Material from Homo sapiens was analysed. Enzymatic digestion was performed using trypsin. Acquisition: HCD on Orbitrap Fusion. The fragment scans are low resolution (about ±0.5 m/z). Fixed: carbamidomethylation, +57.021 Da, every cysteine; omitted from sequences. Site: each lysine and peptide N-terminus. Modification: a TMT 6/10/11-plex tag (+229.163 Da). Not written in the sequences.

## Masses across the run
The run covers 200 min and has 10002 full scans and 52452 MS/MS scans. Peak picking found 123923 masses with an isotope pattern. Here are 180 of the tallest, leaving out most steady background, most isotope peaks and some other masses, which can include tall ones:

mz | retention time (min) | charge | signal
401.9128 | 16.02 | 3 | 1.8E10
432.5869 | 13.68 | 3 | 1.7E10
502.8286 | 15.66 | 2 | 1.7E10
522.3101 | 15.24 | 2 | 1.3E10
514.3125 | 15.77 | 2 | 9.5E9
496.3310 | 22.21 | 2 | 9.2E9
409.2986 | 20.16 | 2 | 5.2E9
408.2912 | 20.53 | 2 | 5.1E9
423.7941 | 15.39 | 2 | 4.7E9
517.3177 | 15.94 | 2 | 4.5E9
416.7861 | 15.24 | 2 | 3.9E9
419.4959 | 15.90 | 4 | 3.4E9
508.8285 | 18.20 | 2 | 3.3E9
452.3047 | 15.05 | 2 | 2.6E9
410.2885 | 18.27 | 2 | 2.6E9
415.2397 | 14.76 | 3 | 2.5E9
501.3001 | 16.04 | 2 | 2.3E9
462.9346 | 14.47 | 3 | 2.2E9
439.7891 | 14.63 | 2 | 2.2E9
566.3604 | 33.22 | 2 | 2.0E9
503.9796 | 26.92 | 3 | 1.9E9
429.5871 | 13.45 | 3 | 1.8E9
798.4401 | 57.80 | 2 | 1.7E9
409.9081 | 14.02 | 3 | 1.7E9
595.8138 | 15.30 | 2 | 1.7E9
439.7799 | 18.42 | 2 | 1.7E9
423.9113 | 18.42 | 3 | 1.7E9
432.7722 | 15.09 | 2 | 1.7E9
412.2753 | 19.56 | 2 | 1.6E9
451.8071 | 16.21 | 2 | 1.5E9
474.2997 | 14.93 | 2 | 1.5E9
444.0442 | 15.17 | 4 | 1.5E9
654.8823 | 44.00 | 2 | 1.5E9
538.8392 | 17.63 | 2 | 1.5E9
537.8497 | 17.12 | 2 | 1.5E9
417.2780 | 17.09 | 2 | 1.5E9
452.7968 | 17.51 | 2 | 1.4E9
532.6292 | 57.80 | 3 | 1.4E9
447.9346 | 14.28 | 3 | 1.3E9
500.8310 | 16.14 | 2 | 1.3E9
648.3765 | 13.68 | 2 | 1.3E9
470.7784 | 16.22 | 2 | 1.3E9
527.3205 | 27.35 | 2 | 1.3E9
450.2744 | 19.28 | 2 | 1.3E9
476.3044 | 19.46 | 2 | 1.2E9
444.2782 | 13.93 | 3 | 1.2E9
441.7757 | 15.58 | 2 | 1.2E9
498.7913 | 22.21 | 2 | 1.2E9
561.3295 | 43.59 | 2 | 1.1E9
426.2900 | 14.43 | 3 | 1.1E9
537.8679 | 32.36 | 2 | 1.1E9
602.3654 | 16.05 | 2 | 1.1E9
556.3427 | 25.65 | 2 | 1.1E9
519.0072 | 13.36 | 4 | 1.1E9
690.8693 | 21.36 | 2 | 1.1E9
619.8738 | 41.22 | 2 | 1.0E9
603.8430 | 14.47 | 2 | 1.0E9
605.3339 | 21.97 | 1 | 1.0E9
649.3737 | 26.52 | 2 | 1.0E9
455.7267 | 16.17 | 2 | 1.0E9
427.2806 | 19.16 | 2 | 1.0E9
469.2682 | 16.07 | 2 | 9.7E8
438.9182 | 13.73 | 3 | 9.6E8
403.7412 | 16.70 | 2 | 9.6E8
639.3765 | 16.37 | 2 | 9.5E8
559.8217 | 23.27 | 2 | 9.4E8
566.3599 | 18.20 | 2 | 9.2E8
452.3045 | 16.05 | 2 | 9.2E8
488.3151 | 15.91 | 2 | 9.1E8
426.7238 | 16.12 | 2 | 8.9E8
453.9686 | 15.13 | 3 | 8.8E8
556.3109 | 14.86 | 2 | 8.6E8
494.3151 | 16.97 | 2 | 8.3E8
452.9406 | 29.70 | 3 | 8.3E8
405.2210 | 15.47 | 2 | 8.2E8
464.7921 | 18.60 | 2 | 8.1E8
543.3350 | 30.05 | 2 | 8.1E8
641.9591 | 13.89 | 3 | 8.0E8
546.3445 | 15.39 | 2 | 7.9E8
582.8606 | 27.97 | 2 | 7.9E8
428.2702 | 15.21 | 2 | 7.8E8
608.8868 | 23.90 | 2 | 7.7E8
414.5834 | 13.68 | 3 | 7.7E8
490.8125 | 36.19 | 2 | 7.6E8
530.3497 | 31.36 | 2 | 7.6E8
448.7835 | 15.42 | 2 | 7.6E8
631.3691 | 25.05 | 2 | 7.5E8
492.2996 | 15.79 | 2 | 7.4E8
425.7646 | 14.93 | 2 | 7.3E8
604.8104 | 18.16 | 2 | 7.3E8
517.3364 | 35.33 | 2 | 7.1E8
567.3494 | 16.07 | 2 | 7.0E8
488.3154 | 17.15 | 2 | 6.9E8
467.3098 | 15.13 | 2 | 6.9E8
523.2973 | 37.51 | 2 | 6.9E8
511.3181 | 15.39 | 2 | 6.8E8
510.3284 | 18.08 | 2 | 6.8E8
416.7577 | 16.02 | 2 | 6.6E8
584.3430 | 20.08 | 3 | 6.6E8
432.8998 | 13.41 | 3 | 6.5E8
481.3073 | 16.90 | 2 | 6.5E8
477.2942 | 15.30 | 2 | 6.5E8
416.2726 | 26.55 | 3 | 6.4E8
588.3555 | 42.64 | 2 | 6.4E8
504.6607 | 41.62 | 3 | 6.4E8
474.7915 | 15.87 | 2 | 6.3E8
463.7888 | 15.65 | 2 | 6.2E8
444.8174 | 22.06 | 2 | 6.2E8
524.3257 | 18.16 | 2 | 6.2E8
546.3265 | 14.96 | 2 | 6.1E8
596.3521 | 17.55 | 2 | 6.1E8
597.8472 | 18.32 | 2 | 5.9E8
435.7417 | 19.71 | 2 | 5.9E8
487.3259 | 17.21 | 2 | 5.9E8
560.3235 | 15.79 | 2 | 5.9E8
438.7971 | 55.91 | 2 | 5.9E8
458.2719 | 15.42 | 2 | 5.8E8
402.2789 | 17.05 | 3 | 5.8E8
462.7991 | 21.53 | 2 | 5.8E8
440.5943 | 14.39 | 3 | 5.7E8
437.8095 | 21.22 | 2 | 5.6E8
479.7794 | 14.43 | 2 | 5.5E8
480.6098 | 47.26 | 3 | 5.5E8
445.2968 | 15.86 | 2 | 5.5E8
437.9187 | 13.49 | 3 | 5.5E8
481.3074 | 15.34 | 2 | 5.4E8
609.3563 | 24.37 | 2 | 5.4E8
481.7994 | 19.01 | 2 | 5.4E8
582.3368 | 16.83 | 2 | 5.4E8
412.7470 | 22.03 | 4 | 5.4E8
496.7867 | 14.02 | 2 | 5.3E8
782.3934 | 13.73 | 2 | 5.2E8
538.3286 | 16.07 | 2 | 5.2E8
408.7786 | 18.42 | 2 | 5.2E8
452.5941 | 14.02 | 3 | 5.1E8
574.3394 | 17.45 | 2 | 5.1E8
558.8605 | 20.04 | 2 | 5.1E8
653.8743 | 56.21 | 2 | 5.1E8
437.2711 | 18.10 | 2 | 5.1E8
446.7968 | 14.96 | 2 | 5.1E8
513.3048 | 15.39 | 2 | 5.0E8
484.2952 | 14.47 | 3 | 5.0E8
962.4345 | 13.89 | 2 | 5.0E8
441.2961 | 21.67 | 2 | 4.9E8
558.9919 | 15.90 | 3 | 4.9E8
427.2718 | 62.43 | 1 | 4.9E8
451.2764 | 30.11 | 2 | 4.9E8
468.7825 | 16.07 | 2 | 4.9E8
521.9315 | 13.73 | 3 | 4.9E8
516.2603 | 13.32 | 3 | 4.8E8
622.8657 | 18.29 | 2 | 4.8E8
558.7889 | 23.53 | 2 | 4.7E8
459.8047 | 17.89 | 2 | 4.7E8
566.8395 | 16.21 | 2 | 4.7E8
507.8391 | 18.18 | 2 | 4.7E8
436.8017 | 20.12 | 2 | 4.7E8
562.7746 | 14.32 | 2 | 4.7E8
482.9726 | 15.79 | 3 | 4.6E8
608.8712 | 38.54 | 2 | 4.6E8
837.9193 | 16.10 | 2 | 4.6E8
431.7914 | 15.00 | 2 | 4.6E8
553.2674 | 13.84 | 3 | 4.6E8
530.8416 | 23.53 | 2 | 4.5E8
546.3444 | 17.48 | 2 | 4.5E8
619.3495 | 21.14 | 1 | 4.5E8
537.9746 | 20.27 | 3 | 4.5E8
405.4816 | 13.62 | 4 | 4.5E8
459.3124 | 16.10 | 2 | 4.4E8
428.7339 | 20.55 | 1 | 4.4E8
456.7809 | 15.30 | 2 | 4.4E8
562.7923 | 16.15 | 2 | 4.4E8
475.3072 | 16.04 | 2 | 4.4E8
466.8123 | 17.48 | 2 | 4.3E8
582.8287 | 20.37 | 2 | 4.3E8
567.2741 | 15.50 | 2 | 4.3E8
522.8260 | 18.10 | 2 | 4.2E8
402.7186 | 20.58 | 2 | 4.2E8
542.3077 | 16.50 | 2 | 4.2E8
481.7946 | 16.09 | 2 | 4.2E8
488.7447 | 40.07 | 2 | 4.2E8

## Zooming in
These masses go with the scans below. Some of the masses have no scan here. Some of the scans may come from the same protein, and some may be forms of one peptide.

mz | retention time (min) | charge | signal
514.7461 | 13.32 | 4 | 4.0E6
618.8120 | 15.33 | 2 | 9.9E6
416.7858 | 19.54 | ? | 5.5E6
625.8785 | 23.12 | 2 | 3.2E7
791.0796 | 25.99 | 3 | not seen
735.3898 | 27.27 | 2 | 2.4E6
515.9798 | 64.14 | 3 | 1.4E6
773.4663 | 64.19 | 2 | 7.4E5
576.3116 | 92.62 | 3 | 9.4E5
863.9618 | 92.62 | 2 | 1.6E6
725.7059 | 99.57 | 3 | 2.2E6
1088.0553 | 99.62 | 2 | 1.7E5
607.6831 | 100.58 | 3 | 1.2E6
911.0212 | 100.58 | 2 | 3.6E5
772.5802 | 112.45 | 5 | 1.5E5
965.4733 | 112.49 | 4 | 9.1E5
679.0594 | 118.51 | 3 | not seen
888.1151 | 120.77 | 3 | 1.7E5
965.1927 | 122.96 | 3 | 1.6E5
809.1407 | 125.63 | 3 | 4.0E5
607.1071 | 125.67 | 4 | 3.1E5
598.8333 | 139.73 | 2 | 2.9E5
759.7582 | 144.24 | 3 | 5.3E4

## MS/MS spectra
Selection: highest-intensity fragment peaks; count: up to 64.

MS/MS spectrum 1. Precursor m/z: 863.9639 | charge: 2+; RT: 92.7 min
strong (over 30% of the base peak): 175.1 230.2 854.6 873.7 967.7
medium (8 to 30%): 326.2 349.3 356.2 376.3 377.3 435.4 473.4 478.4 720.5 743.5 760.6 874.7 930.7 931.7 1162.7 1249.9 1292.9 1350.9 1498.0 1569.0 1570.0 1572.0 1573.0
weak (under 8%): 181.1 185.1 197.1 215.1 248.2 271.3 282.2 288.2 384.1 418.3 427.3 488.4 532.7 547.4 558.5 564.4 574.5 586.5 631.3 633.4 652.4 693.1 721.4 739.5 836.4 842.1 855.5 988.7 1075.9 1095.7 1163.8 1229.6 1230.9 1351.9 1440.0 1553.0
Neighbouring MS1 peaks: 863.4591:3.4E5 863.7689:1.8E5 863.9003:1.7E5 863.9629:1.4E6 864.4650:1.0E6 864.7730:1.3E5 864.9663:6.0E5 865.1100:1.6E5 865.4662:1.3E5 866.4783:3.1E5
First choice: FTSSSDIPVEFIR (0.99)
Ions assigned:
b6 854.6
y7 873.7
b7 967.7
y1 175.1
y6 760.6
a1 349.3
b1 377.3
y12 1350.9
y11 1249.9
y3 435.4
y6-NH3 743.5
b10 1292.9
y10 1162.7
y7 13C 874.7
b2 478.4
y9 1075.9
y12 13C 1351.9
b4 652.4
y4 564.4
b5 739.5
y8 988.7
b6-H2O 836.4
y2-NH3 271.3
b6 13C 855.5
b9 1163.8
b11 1440.0
b12 1553.0

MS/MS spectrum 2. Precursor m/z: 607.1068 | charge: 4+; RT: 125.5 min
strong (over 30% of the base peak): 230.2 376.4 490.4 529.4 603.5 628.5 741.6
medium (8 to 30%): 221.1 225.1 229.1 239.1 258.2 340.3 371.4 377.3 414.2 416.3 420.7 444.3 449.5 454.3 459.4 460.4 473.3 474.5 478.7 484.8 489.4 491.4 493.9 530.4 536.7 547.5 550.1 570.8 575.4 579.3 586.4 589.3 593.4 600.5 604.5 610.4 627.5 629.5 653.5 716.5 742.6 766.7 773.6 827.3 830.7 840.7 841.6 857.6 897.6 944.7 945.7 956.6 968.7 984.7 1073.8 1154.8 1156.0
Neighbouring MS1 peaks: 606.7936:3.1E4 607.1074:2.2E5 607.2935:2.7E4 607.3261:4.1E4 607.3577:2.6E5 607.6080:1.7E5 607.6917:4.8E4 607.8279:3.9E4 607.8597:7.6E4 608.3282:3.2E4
First choice: ADLVIVGAEGVVENGGIINK (0.99)
Ions assigned:
b5 or b13²⁺ 741.6
y2 490.4
b4 628.5
y3 603.5
y1 376.4
b3 529.4
b4 13C 629.5
b6 840.7
b7 897.6
y3 13C 604.5
y7 944.7
b2 416.3
y1 13C 377.3
y4 716.5
y5 773.6
y2 13C 491.4
a4 600.5
y8 1073.8
b4-H2O 610.4
b11²⁺ or y10-H2O²⁺ 627.5
y6 830.7
b6 13C 841.6
b3 13C 530.4
b10 1154.8
b8 968.7
b15²⁺ 827.3
y7 13C 945.7

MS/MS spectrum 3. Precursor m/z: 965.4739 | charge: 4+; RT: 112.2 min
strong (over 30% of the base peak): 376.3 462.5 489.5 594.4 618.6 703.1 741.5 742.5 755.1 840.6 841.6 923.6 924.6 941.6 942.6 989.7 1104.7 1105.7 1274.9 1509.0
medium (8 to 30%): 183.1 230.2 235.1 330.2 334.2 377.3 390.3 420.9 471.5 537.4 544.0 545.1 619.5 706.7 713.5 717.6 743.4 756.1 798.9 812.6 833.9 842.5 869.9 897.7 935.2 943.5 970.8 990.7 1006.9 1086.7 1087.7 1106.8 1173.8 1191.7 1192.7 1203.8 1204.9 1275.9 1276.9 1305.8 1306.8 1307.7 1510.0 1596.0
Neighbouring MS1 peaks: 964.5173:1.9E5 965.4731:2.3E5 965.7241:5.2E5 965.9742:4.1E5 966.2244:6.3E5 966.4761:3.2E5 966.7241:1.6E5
First choice: CFGFVTYSNVEEADAAMAASPHAVDGNTVELK (0.99)
Ions assigned:
b5 840.6
b4 741.5
b6 941.6
y8 1104.7
b5 13C 841.6
y3 618.6
y1 376.3
y8 13C 1105.7
b6-H2O 923.6
b6 13C 942.6
y2 489.5
b4 13C 742.5
y7 989.7
b6-H2O 13C 924.6
b3 594.4
y12²⁺ 755.1
b10²⁺ 703.1
y10 1274.9
y12 1509.0
y7 13C 990.7
y12 13C 1510.0
y10 13C 1275.9
y9 1203.8
b9 1305.8
y4 717.6
y11²⁺ 706.7
y3 13C 619.5
y2-H2O or b6²⁺ 471.5
b7-H2O or y8-H2O 1086.7
b8 1191.7
a5 812.6
y16²⁺ 935.2
b5²⁺ 420.9
a4 713.5
b2 537.4
y15²⁺ 869.9
y17²⁺ 970.8
b1 390.3
y1 13C 377.3
y13 1596.0

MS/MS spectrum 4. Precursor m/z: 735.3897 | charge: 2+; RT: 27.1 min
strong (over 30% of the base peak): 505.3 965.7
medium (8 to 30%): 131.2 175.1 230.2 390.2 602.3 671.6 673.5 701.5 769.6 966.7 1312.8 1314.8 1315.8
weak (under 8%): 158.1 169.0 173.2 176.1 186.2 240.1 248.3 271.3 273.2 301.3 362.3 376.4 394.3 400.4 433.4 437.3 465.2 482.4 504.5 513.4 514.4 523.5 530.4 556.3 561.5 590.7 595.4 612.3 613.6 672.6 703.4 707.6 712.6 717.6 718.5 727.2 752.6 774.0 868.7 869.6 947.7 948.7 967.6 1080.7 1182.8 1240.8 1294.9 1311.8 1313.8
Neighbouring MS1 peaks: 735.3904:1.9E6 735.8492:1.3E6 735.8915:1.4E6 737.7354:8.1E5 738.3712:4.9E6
First choice: CDPVPAANGAIR (0.99)
Ions assigned:
y10 965.7
b2 505.3
b4 701.5
y8 769.6
y1 175.1
a4 673.5
b1 390.2
b3 602.3
y10 13C 966.7
a1 362.3
y11 1080.7
y5-NH3 513.4
y10-NH3 948.7
y6²⁺ 301.3
y8-NH3 752.6
y5 530.4
y2-NH3 271.3
b6 869.6
y9 868.7
b10 1182.8
y5-NH3 13C 514.4
y10-H2O 947.7

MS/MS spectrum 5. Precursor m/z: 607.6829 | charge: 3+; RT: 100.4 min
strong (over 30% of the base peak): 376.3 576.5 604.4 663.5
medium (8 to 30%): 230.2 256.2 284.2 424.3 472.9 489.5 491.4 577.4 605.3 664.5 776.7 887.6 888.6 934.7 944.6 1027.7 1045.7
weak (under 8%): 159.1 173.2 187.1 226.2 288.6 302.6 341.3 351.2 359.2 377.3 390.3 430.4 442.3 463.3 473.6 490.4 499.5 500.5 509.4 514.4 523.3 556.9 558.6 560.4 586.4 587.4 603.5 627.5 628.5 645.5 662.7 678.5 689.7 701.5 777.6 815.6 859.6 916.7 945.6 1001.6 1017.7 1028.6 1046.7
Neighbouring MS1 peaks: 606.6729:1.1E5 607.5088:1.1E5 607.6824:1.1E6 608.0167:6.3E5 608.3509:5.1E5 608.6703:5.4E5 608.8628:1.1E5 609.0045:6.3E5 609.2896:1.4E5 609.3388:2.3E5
First choice: CTLPWGTLSSLK (0.99)
Ions assigned:
b3 604.4
y4 663.5
y1 376.3
y3 576.5
y2 489.5
b2 491.4
b7-H2O 1027.7
b3 13C 605.3
b7 1045.7
b6 944.6
y5 776.7
b5 887.6
y4 13C 664.5
b6²⁺ 472.9
b5 13C 888.6
y3 13C 577.4
y7 934.7
y2 13C 490.4
b7-H2O 13C 1028.6
imm. W 159.1
y1 13C 377.3
b7²⁺ 523.3
b6 13C 945.6
b1 390.3
y4-H2O 645.5
b4 701.5
b7 13C 1046.7
b3-H2O 586.4
y5 13C 777.6
b7-H2O²⁺ 514.4
y3-H2O 558.6
a2 463.3

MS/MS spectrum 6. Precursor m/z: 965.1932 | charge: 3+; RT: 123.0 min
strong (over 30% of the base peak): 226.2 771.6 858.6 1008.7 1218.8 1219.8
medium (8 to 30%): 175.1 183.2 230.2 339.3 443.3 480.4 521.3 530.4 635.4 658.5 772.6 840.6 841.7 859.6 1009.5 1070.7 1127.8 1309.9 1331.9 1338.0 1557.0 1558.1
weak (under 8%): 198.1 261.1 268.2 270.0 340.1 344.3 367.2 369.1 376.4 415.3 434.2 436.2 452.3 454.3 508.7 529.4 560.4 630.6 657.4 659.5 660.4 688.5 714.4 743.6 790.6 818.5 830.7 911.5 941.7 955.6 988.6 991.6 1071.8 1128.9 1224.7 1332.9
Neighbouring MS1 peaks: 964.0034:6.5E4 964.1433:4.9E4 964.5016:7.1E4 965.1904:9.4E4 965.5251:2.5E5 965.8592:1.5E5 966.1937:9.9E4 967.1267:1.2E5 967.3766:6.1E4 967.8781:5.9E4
First choice: NVSQLSPDGPLPQLPLPYINSSATR (0.99)
Ions assigned:
y11 1218.8
b6 858.6
y9 1008.7
y11 13C 1219.8
b5 771.6
b9 1127.8
y14 1557.0
b4 658.5
b6-H2O 840.6
b11 1338.0
b8 1070.7
y9 13C 1009.5
y14 13C 1558.1
b6 13C 859.6
y1 175.1
y5 521.3
b5 13C 772.6
b2 443.3
y12 1331.9
b23²⁺ 1309.9
b3 530.4
b6-H2O 13C 841.7
y6 635.4
b9 13C 1128.9
y8 911.5
a5 743.6
b8 13C 1071.8
y9-NH3 991.6
b4 13C 659.5
a6 830.7
a4 630.6
a2 415.3
b10 1224.7
y4 434.2
b7 955.6
b1 344.3
y12 13C 1332.9

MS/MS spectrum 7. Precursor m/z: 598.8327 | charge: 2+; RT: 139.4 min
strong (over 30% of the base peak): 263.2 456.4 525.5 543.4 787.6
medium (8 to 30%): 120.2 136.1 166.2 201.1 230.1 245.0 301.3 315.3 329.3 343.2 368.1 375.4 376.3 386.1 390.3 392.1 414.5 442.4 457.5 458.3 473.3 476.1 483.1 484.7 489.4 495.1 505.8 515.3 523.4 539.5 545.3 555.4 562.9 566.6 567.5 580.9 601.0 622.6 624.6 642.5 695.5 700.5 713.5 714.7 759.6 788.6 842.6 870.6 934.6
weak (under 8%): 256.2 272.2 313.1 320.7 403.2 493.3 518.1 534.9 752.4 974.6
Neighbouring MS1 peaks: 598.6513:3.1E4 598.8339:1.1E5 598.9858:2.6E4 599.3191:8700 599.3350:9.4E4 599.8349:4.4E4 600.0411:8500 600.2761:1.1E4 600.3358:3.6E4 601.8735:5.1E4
First choice: LLSPFM[+15.9949]PF (0.99)
Ions assigned:
y2 263.2
b3 543.4
b5 787.6
b2 456.4
b3-H2O 525.5
b1 343.2
imm. F 120.2
y3-H2O 392.1
b6 934.6
y1 166.2
b2 13C 457.5
a1 315.3
b5 13C 788.6

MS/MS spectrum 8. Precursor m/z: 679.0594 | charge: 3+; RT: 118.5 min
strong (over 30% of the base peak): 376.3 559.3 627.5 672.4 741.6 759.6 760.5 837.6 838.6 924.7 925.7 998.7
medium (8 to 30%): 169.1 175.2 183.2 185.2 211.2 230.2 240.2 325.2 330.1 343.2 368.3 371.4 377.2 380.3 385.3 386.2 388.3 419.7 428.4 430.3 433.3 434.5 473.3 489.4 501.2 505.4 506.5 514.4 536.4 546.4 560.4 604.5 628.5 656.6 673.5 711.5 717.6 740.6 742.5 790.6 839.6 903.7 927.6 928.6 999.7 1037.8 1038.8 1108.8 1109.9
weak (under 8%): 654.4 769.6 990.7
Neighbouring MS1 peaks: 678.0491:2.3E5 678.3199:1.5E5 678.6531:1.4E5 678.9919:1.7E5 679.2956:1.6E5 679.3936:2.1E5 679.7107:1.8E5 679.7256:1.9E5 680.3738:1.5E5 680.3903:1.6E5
First choice: AEELSPAALSPLLEPIR (0.99)
Ions assigned:
y7 837.6
b5 759.6
y7 13C 838.6
b5-H2O 741.6
y8 924.7
b8 998.7
b5 13C 760.5
b4 672.4
y5 627.5
b3 559.3
y3 385.3
b7 927.6
b8 13C 999.7
b5-H2O 13C 742.5
y1 175.2
y4 514.4
y3-NH3 368.3
b4 13C 673.5
y9 1037.8
b3 13C 560.4
y6 740.6
y5 13C 628.5
b7 13C 928.6
y9 13C 1038.8
y10 1108.8
y3 13C 386.2
b2 430.3
y10 13C 1109.9
b4-H2O 654.4

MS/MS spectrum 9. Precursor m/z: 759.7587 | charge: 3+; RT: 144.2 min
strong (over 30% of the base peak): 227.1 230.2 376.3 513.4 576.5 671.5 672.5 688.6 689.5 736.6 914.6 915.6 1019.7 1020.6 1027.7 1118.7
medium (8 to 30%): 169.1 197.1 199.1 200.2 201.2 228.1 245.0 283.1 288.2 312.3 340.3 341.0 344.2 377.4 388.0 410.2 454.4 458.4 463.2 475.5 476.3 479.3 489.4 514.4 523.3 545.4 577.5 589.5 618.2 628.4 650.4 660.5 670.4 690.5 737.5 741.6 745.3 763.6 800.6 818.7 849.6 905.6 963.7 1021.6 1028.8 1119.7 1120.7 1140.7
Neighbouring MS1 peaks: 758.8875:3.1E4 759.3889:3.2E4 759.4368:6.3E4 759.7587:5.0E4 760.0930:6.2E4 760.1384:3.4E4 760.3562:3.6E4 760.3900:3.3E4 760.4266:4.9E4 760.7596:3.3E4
First choice: IDMVPELLSSNLCSLK (0.99)
Ions assigned:
b6 914.6
y1 376.3
b4 688.6
y3 576.5
y4 736.6
b7 1027.7
b4 13C 689.5
b6 13C 915.6
b7 13C 1028.8
y1 13C 377.4
y4 13C 737.5
b2 458.4
y3 13C 577.5
b3 589.5
b8 1140.7
a4 660.5
y6 963.7
y5 849.6
y2 489.4
b4-H2O 670.4

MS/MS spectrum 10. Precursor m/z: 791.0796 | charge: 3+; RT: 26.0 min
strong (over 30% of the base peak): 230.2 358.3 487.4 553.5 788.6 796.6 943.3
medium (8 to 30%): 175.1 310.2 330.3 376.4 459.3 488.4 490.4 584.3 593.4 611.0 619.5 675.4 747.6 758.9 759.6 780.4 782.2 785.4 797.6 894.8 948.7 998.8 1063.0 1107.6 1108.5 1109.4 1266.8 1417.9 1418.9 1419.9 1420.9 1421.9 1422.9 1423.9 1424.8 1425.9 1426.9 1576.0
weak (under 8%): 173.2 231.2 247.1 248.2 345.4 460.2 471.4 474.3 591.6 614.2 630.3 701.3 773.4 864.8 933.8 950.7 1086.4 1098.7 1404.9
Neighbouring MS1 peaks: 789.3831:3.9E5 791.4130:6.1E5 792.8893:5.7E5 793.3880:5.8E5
First choice: QEPPDPEEDKEENK (0.99)
Ions assigned:
y9²⁺ 788.6
b2 487.4
b5 796.6
y12²⁺ 943.3
b1 358.3
y5²⁺ 553.5
a1 330.3
a2 459.3
b5 13C 797.6
y2 490.4
y1 376.4
y7²⁺ 675.4
y3 619.5
y6²⁺ 611.0
b2 13C 488.4
precursor-H2O³⁺ 785.4
b13²⁺ or y13-H2O²⁺ 998.8
y3²⁺ 310.2
b3 584.3
y11²⁺ 894.8
y9 1576.0

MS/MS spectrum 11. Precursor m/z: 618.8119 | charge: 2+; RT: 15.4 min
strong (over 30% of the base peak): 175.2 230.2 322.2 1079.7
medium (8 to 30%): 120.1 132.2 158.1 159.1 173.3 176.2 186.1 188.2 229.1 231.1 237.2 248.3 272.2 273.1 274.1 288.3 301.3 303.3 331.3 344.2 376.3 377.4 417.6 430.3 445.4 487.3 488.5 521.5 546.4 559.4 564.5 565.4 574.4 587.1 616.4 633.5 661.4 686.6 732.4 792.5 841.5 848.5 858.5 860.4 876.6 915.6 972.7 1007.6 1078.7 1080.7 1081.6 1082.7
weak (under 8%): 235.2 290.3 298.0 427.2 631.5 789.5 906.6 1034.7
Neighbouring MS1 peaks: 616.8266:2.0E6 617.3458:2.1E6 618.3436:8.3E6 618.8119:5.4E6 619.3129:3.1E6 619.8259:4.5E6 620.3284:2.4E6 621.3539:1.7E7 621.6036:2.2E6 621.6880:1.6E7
First choice: AEGSSQSWR (0.99)
Ions assigned:
y1 175.2
y1-NH3 158.1
a1 273.1
b3 487.3
b2 430.3
b1 301.3
b5 661.4
y2-NH3 344.2
b7-H2O 858.5
b4 574.4
a8 1034.7

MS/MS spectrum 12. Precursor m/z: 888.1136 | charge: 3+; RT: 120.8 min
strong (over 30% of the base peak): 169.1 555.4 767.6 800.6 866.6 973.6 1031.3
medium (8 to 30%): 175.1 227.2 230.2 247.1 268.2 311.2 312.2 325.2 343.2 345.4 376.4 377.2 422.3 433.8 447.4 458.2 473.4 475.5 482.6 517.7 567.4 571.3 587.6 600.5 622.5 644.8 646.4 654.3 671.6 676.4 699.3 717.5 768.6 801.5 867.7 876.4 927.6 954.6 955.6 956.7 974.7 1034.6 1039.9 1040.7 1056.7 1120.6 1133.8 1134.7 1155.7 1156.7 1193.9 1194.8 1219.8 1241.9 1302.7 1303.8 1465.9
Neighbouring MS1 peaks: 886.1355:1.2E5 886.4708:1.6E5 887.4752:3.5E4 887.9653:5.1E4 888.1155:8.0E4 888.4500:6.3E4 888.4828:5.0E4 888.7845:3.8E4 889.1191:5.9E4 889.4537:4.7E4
First choice: DPIPDVPAVYFVM[+15.9949]PTEENIDR (0.99)
Ions assigned:
y8 973.6
b6 866.6
b5 767.6
b3 555.4
b9 1133.8
b8 1034.6
y8 13C 974.7
y1 175.1
b1 345.4
b6 13C 867.7
y9 1120.6
y5 646.4
b5 13C 768.6
y10 1219.8
b9 13C 1134.7

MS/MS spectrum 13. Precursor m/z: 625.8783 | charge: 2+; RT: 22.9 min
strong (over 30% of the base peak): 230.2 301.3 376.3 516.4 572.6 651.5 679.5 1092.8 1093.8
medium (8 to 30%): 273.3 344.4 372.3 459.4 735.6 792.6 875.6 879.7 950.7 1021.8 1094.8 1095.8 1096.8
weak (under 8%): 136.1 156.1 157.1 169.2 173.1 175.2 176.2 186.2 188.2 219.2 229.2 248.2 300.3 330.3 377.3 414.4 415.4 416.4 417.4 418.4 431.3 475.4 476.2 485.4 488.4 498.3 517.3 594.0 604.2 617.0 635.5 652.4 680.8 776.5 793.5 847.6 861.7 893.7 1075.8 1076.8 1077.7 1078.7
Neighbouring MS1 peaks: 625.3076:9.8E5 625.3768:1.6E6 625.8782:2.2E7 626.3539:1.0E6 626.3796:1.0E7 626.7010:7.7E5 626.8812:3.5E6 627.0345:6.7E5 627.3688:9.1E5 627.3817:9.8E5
First choice: AASGYPVK (0.99)
Ions assigned:
y3 572.6
b5 679.5
y1 376.3
b4 516.4
b1 301.3
y6 879.7
a1 273.3
y7 950.7
b2 372.3
b3 459.4
y5 792.6
b7 875.6
a2 344.4
y4 735.6
a7 847.6
b6 776.5
precursor-H2O²⁺ 617.0
y2 475.4
imm. Y 136.1
b4-H2O 498.3
y5 13C 793.5
y1 13C 377.3
b4 13C 517.3
y6-H2O 861.7

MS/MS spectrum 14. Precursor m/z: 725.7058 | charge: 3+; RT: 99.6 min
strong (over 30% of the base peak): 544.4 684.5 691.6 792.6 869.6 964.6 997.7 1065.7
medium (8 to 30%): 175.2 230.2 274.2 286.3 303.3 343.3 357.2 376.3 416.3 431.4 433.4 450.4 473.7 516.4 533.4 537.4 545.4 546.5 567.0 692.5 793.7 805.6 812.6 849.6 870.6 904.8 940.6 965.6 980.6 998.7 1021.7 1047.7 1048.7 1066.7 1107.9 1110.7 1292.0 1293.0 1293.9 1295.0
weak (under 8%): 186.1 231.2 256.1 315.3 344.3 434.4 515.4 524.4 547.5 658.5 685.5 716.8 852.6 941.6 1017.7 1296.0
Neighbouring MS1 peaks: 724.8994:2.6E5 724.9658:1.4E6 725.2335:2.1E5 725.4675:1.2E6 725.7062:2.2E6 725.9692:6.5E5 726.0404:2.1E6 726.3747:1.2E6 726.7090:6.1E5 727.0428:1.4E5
First choice: NSLFTGDTLGAGQFSFQR (0.99)
Ions assigned:
y9 997.7
b4 691.6
y7 869.6
b3 544.4
b7 964.6
b5 792.6
y5 684.5
b8 1065.7
y9 13C 998.7
b8-H2O 1047.7
y8 940.6
y4 537.4
y7 13C 870.6
b8²⁺ 533.4
b7 13C 965.6
y3-NH3 433.4
b5 13C 793.7
b6 849.6
b2 431.4
y10 1110.7
b3 13C 545.4
y1 175.2
y6 812.6
y2-NH3 286.3
y3 450.4
a3 516.4
y9-NH3 980.6
b8 13C 1066.7
y2 303.3
y5 13C 685.5
y7-NH3 852.6
y8 13C 941.6

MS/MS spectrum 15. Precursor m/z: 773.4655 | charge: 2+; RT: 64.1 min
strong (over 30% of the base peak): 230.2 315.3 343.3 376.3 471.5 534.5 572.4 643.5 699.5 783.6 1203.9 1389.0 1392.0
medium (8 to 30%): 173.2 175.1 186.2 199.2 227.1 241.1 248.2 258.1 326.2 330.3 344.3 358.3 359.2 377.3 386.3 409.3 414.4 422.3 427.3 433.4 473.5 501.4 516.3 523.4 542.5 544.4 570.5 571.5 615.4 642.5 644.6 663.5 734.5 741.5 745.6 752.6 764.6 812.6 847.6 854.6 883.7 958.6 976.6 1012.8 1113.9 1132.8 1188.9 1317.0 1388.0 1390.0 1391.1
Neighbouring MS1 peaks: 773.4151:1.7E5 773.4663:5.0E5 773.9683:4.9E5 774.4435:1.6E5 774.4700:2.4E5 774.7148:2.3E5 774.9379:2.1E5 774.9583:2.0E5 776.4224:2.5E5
First choice: LAGVELAETGK (0.99)
Ions assigned:
b5 699.5
b1 343.3
y10 1203.9
y1 376.3
y3 534.5
b3 471.5
a1 315.3
b4 570.5
y9 1132.8
y7 976.6
y5 734.5
b2 414.4
b6 812.6
y2 433.4
y6 847.6
b7 883.7
b8 1012.8
y4 663.5
a4 542.5
precursor-H2O²⁺ 764.6
y1 13C 377.3
b9 1113.9

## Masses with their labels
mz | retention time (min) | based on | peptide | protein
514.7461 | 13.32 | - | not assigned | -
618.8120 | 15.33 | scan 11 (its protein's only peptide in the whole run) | AEGSSQSWR | NFKBIL1 (rests on one peptide)
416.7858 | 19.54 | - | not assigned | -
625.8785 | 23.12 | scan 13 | AASGYPVK | VARS1
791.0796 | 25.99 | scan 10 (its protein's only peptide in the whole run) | QEPPDPEEDKEENK | MBD1 (rests on one peptide)
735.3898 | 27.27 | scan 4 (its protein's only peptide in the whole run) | CDPVPAANGAIR | TRIM33 (rests on one peptide)
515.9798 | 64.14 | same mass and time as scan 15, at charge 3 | LAGVELAETGK | C3orf33
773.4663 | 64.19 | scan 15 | LAGVELAETGK | C3orf33
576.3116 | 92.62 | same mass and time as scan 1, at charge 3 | FTSSSDIPVEFIR | C3orf33
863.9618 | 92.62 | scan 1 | FTSSSDIPVEFIR | C3orf33
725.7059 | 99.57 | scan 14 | NSLFTGDTLGAGQFSFQR | SCFD1
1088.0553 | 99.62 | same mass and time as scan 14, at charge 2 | NSLFTGDTLGAGQFSFQR | SCFD1
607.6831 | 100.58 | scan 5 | CTLPWGTLSSLK | RSBN1L
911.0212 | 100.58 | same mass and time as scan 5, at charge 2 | CTLPWGTLSSLK | RSBN1L
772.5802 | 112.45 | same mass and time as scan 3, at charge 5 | CFGFVTYSNVEEADAAMAASPHAVDGNTVELK | HNRNPA0
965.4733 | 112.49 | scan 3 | CFGFVTYSNVEEADAAMAASPHAVDGNTVELK | HNRNPA0
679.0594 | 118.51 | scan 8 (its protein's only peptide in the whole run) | AEELSPAALSPLLEPIR | ARHGEF35 (rests on one peptide)
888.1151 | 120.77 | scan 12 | DPIPDVPAVYFVM[+15.9949]PTEENIDR | SCFD1
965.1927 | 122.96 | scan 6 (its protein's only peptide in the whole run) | NVSQLSPDGPLPQLPLPYINSSATR | TRAPPC8 (rests on one peptide)
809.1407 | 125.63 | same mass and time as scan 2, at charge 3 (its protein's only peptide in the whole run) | ADLVIVGAEGVVENGGIINK | EIF2B1 (rests on one peptide)
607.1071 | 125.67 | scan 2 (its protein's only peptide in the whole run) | ADLVIVGAEGVVENGGIINK | EIF2B1 (rests on one peptide)
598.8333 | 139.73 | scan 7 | LLSPFM[+15.9949]PF | VARS1
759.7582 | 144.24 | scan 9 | IDMVPELLSSNLCSLK | DIS3

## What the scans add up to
- Scans 1 and 15: 2 peptides of Protein C3orf33 (C3orf33, Q6P1S2). These scans cover residues 62-74 and 118-128 of its 294 residues.
- Scans 7 and 13: 2 peptides of Valine--tRNA ligase (VARS1, P26640). These scans cover residues 1059-1066 and 1223-1230 of its 1264 residues.
- Scans 12 and 14: 2 peptides of Sec1 family domain-containing protein 1 (SCFD1, Q8WVM8). These scans cover residues 81-101 and 238-255 of its 642 residues.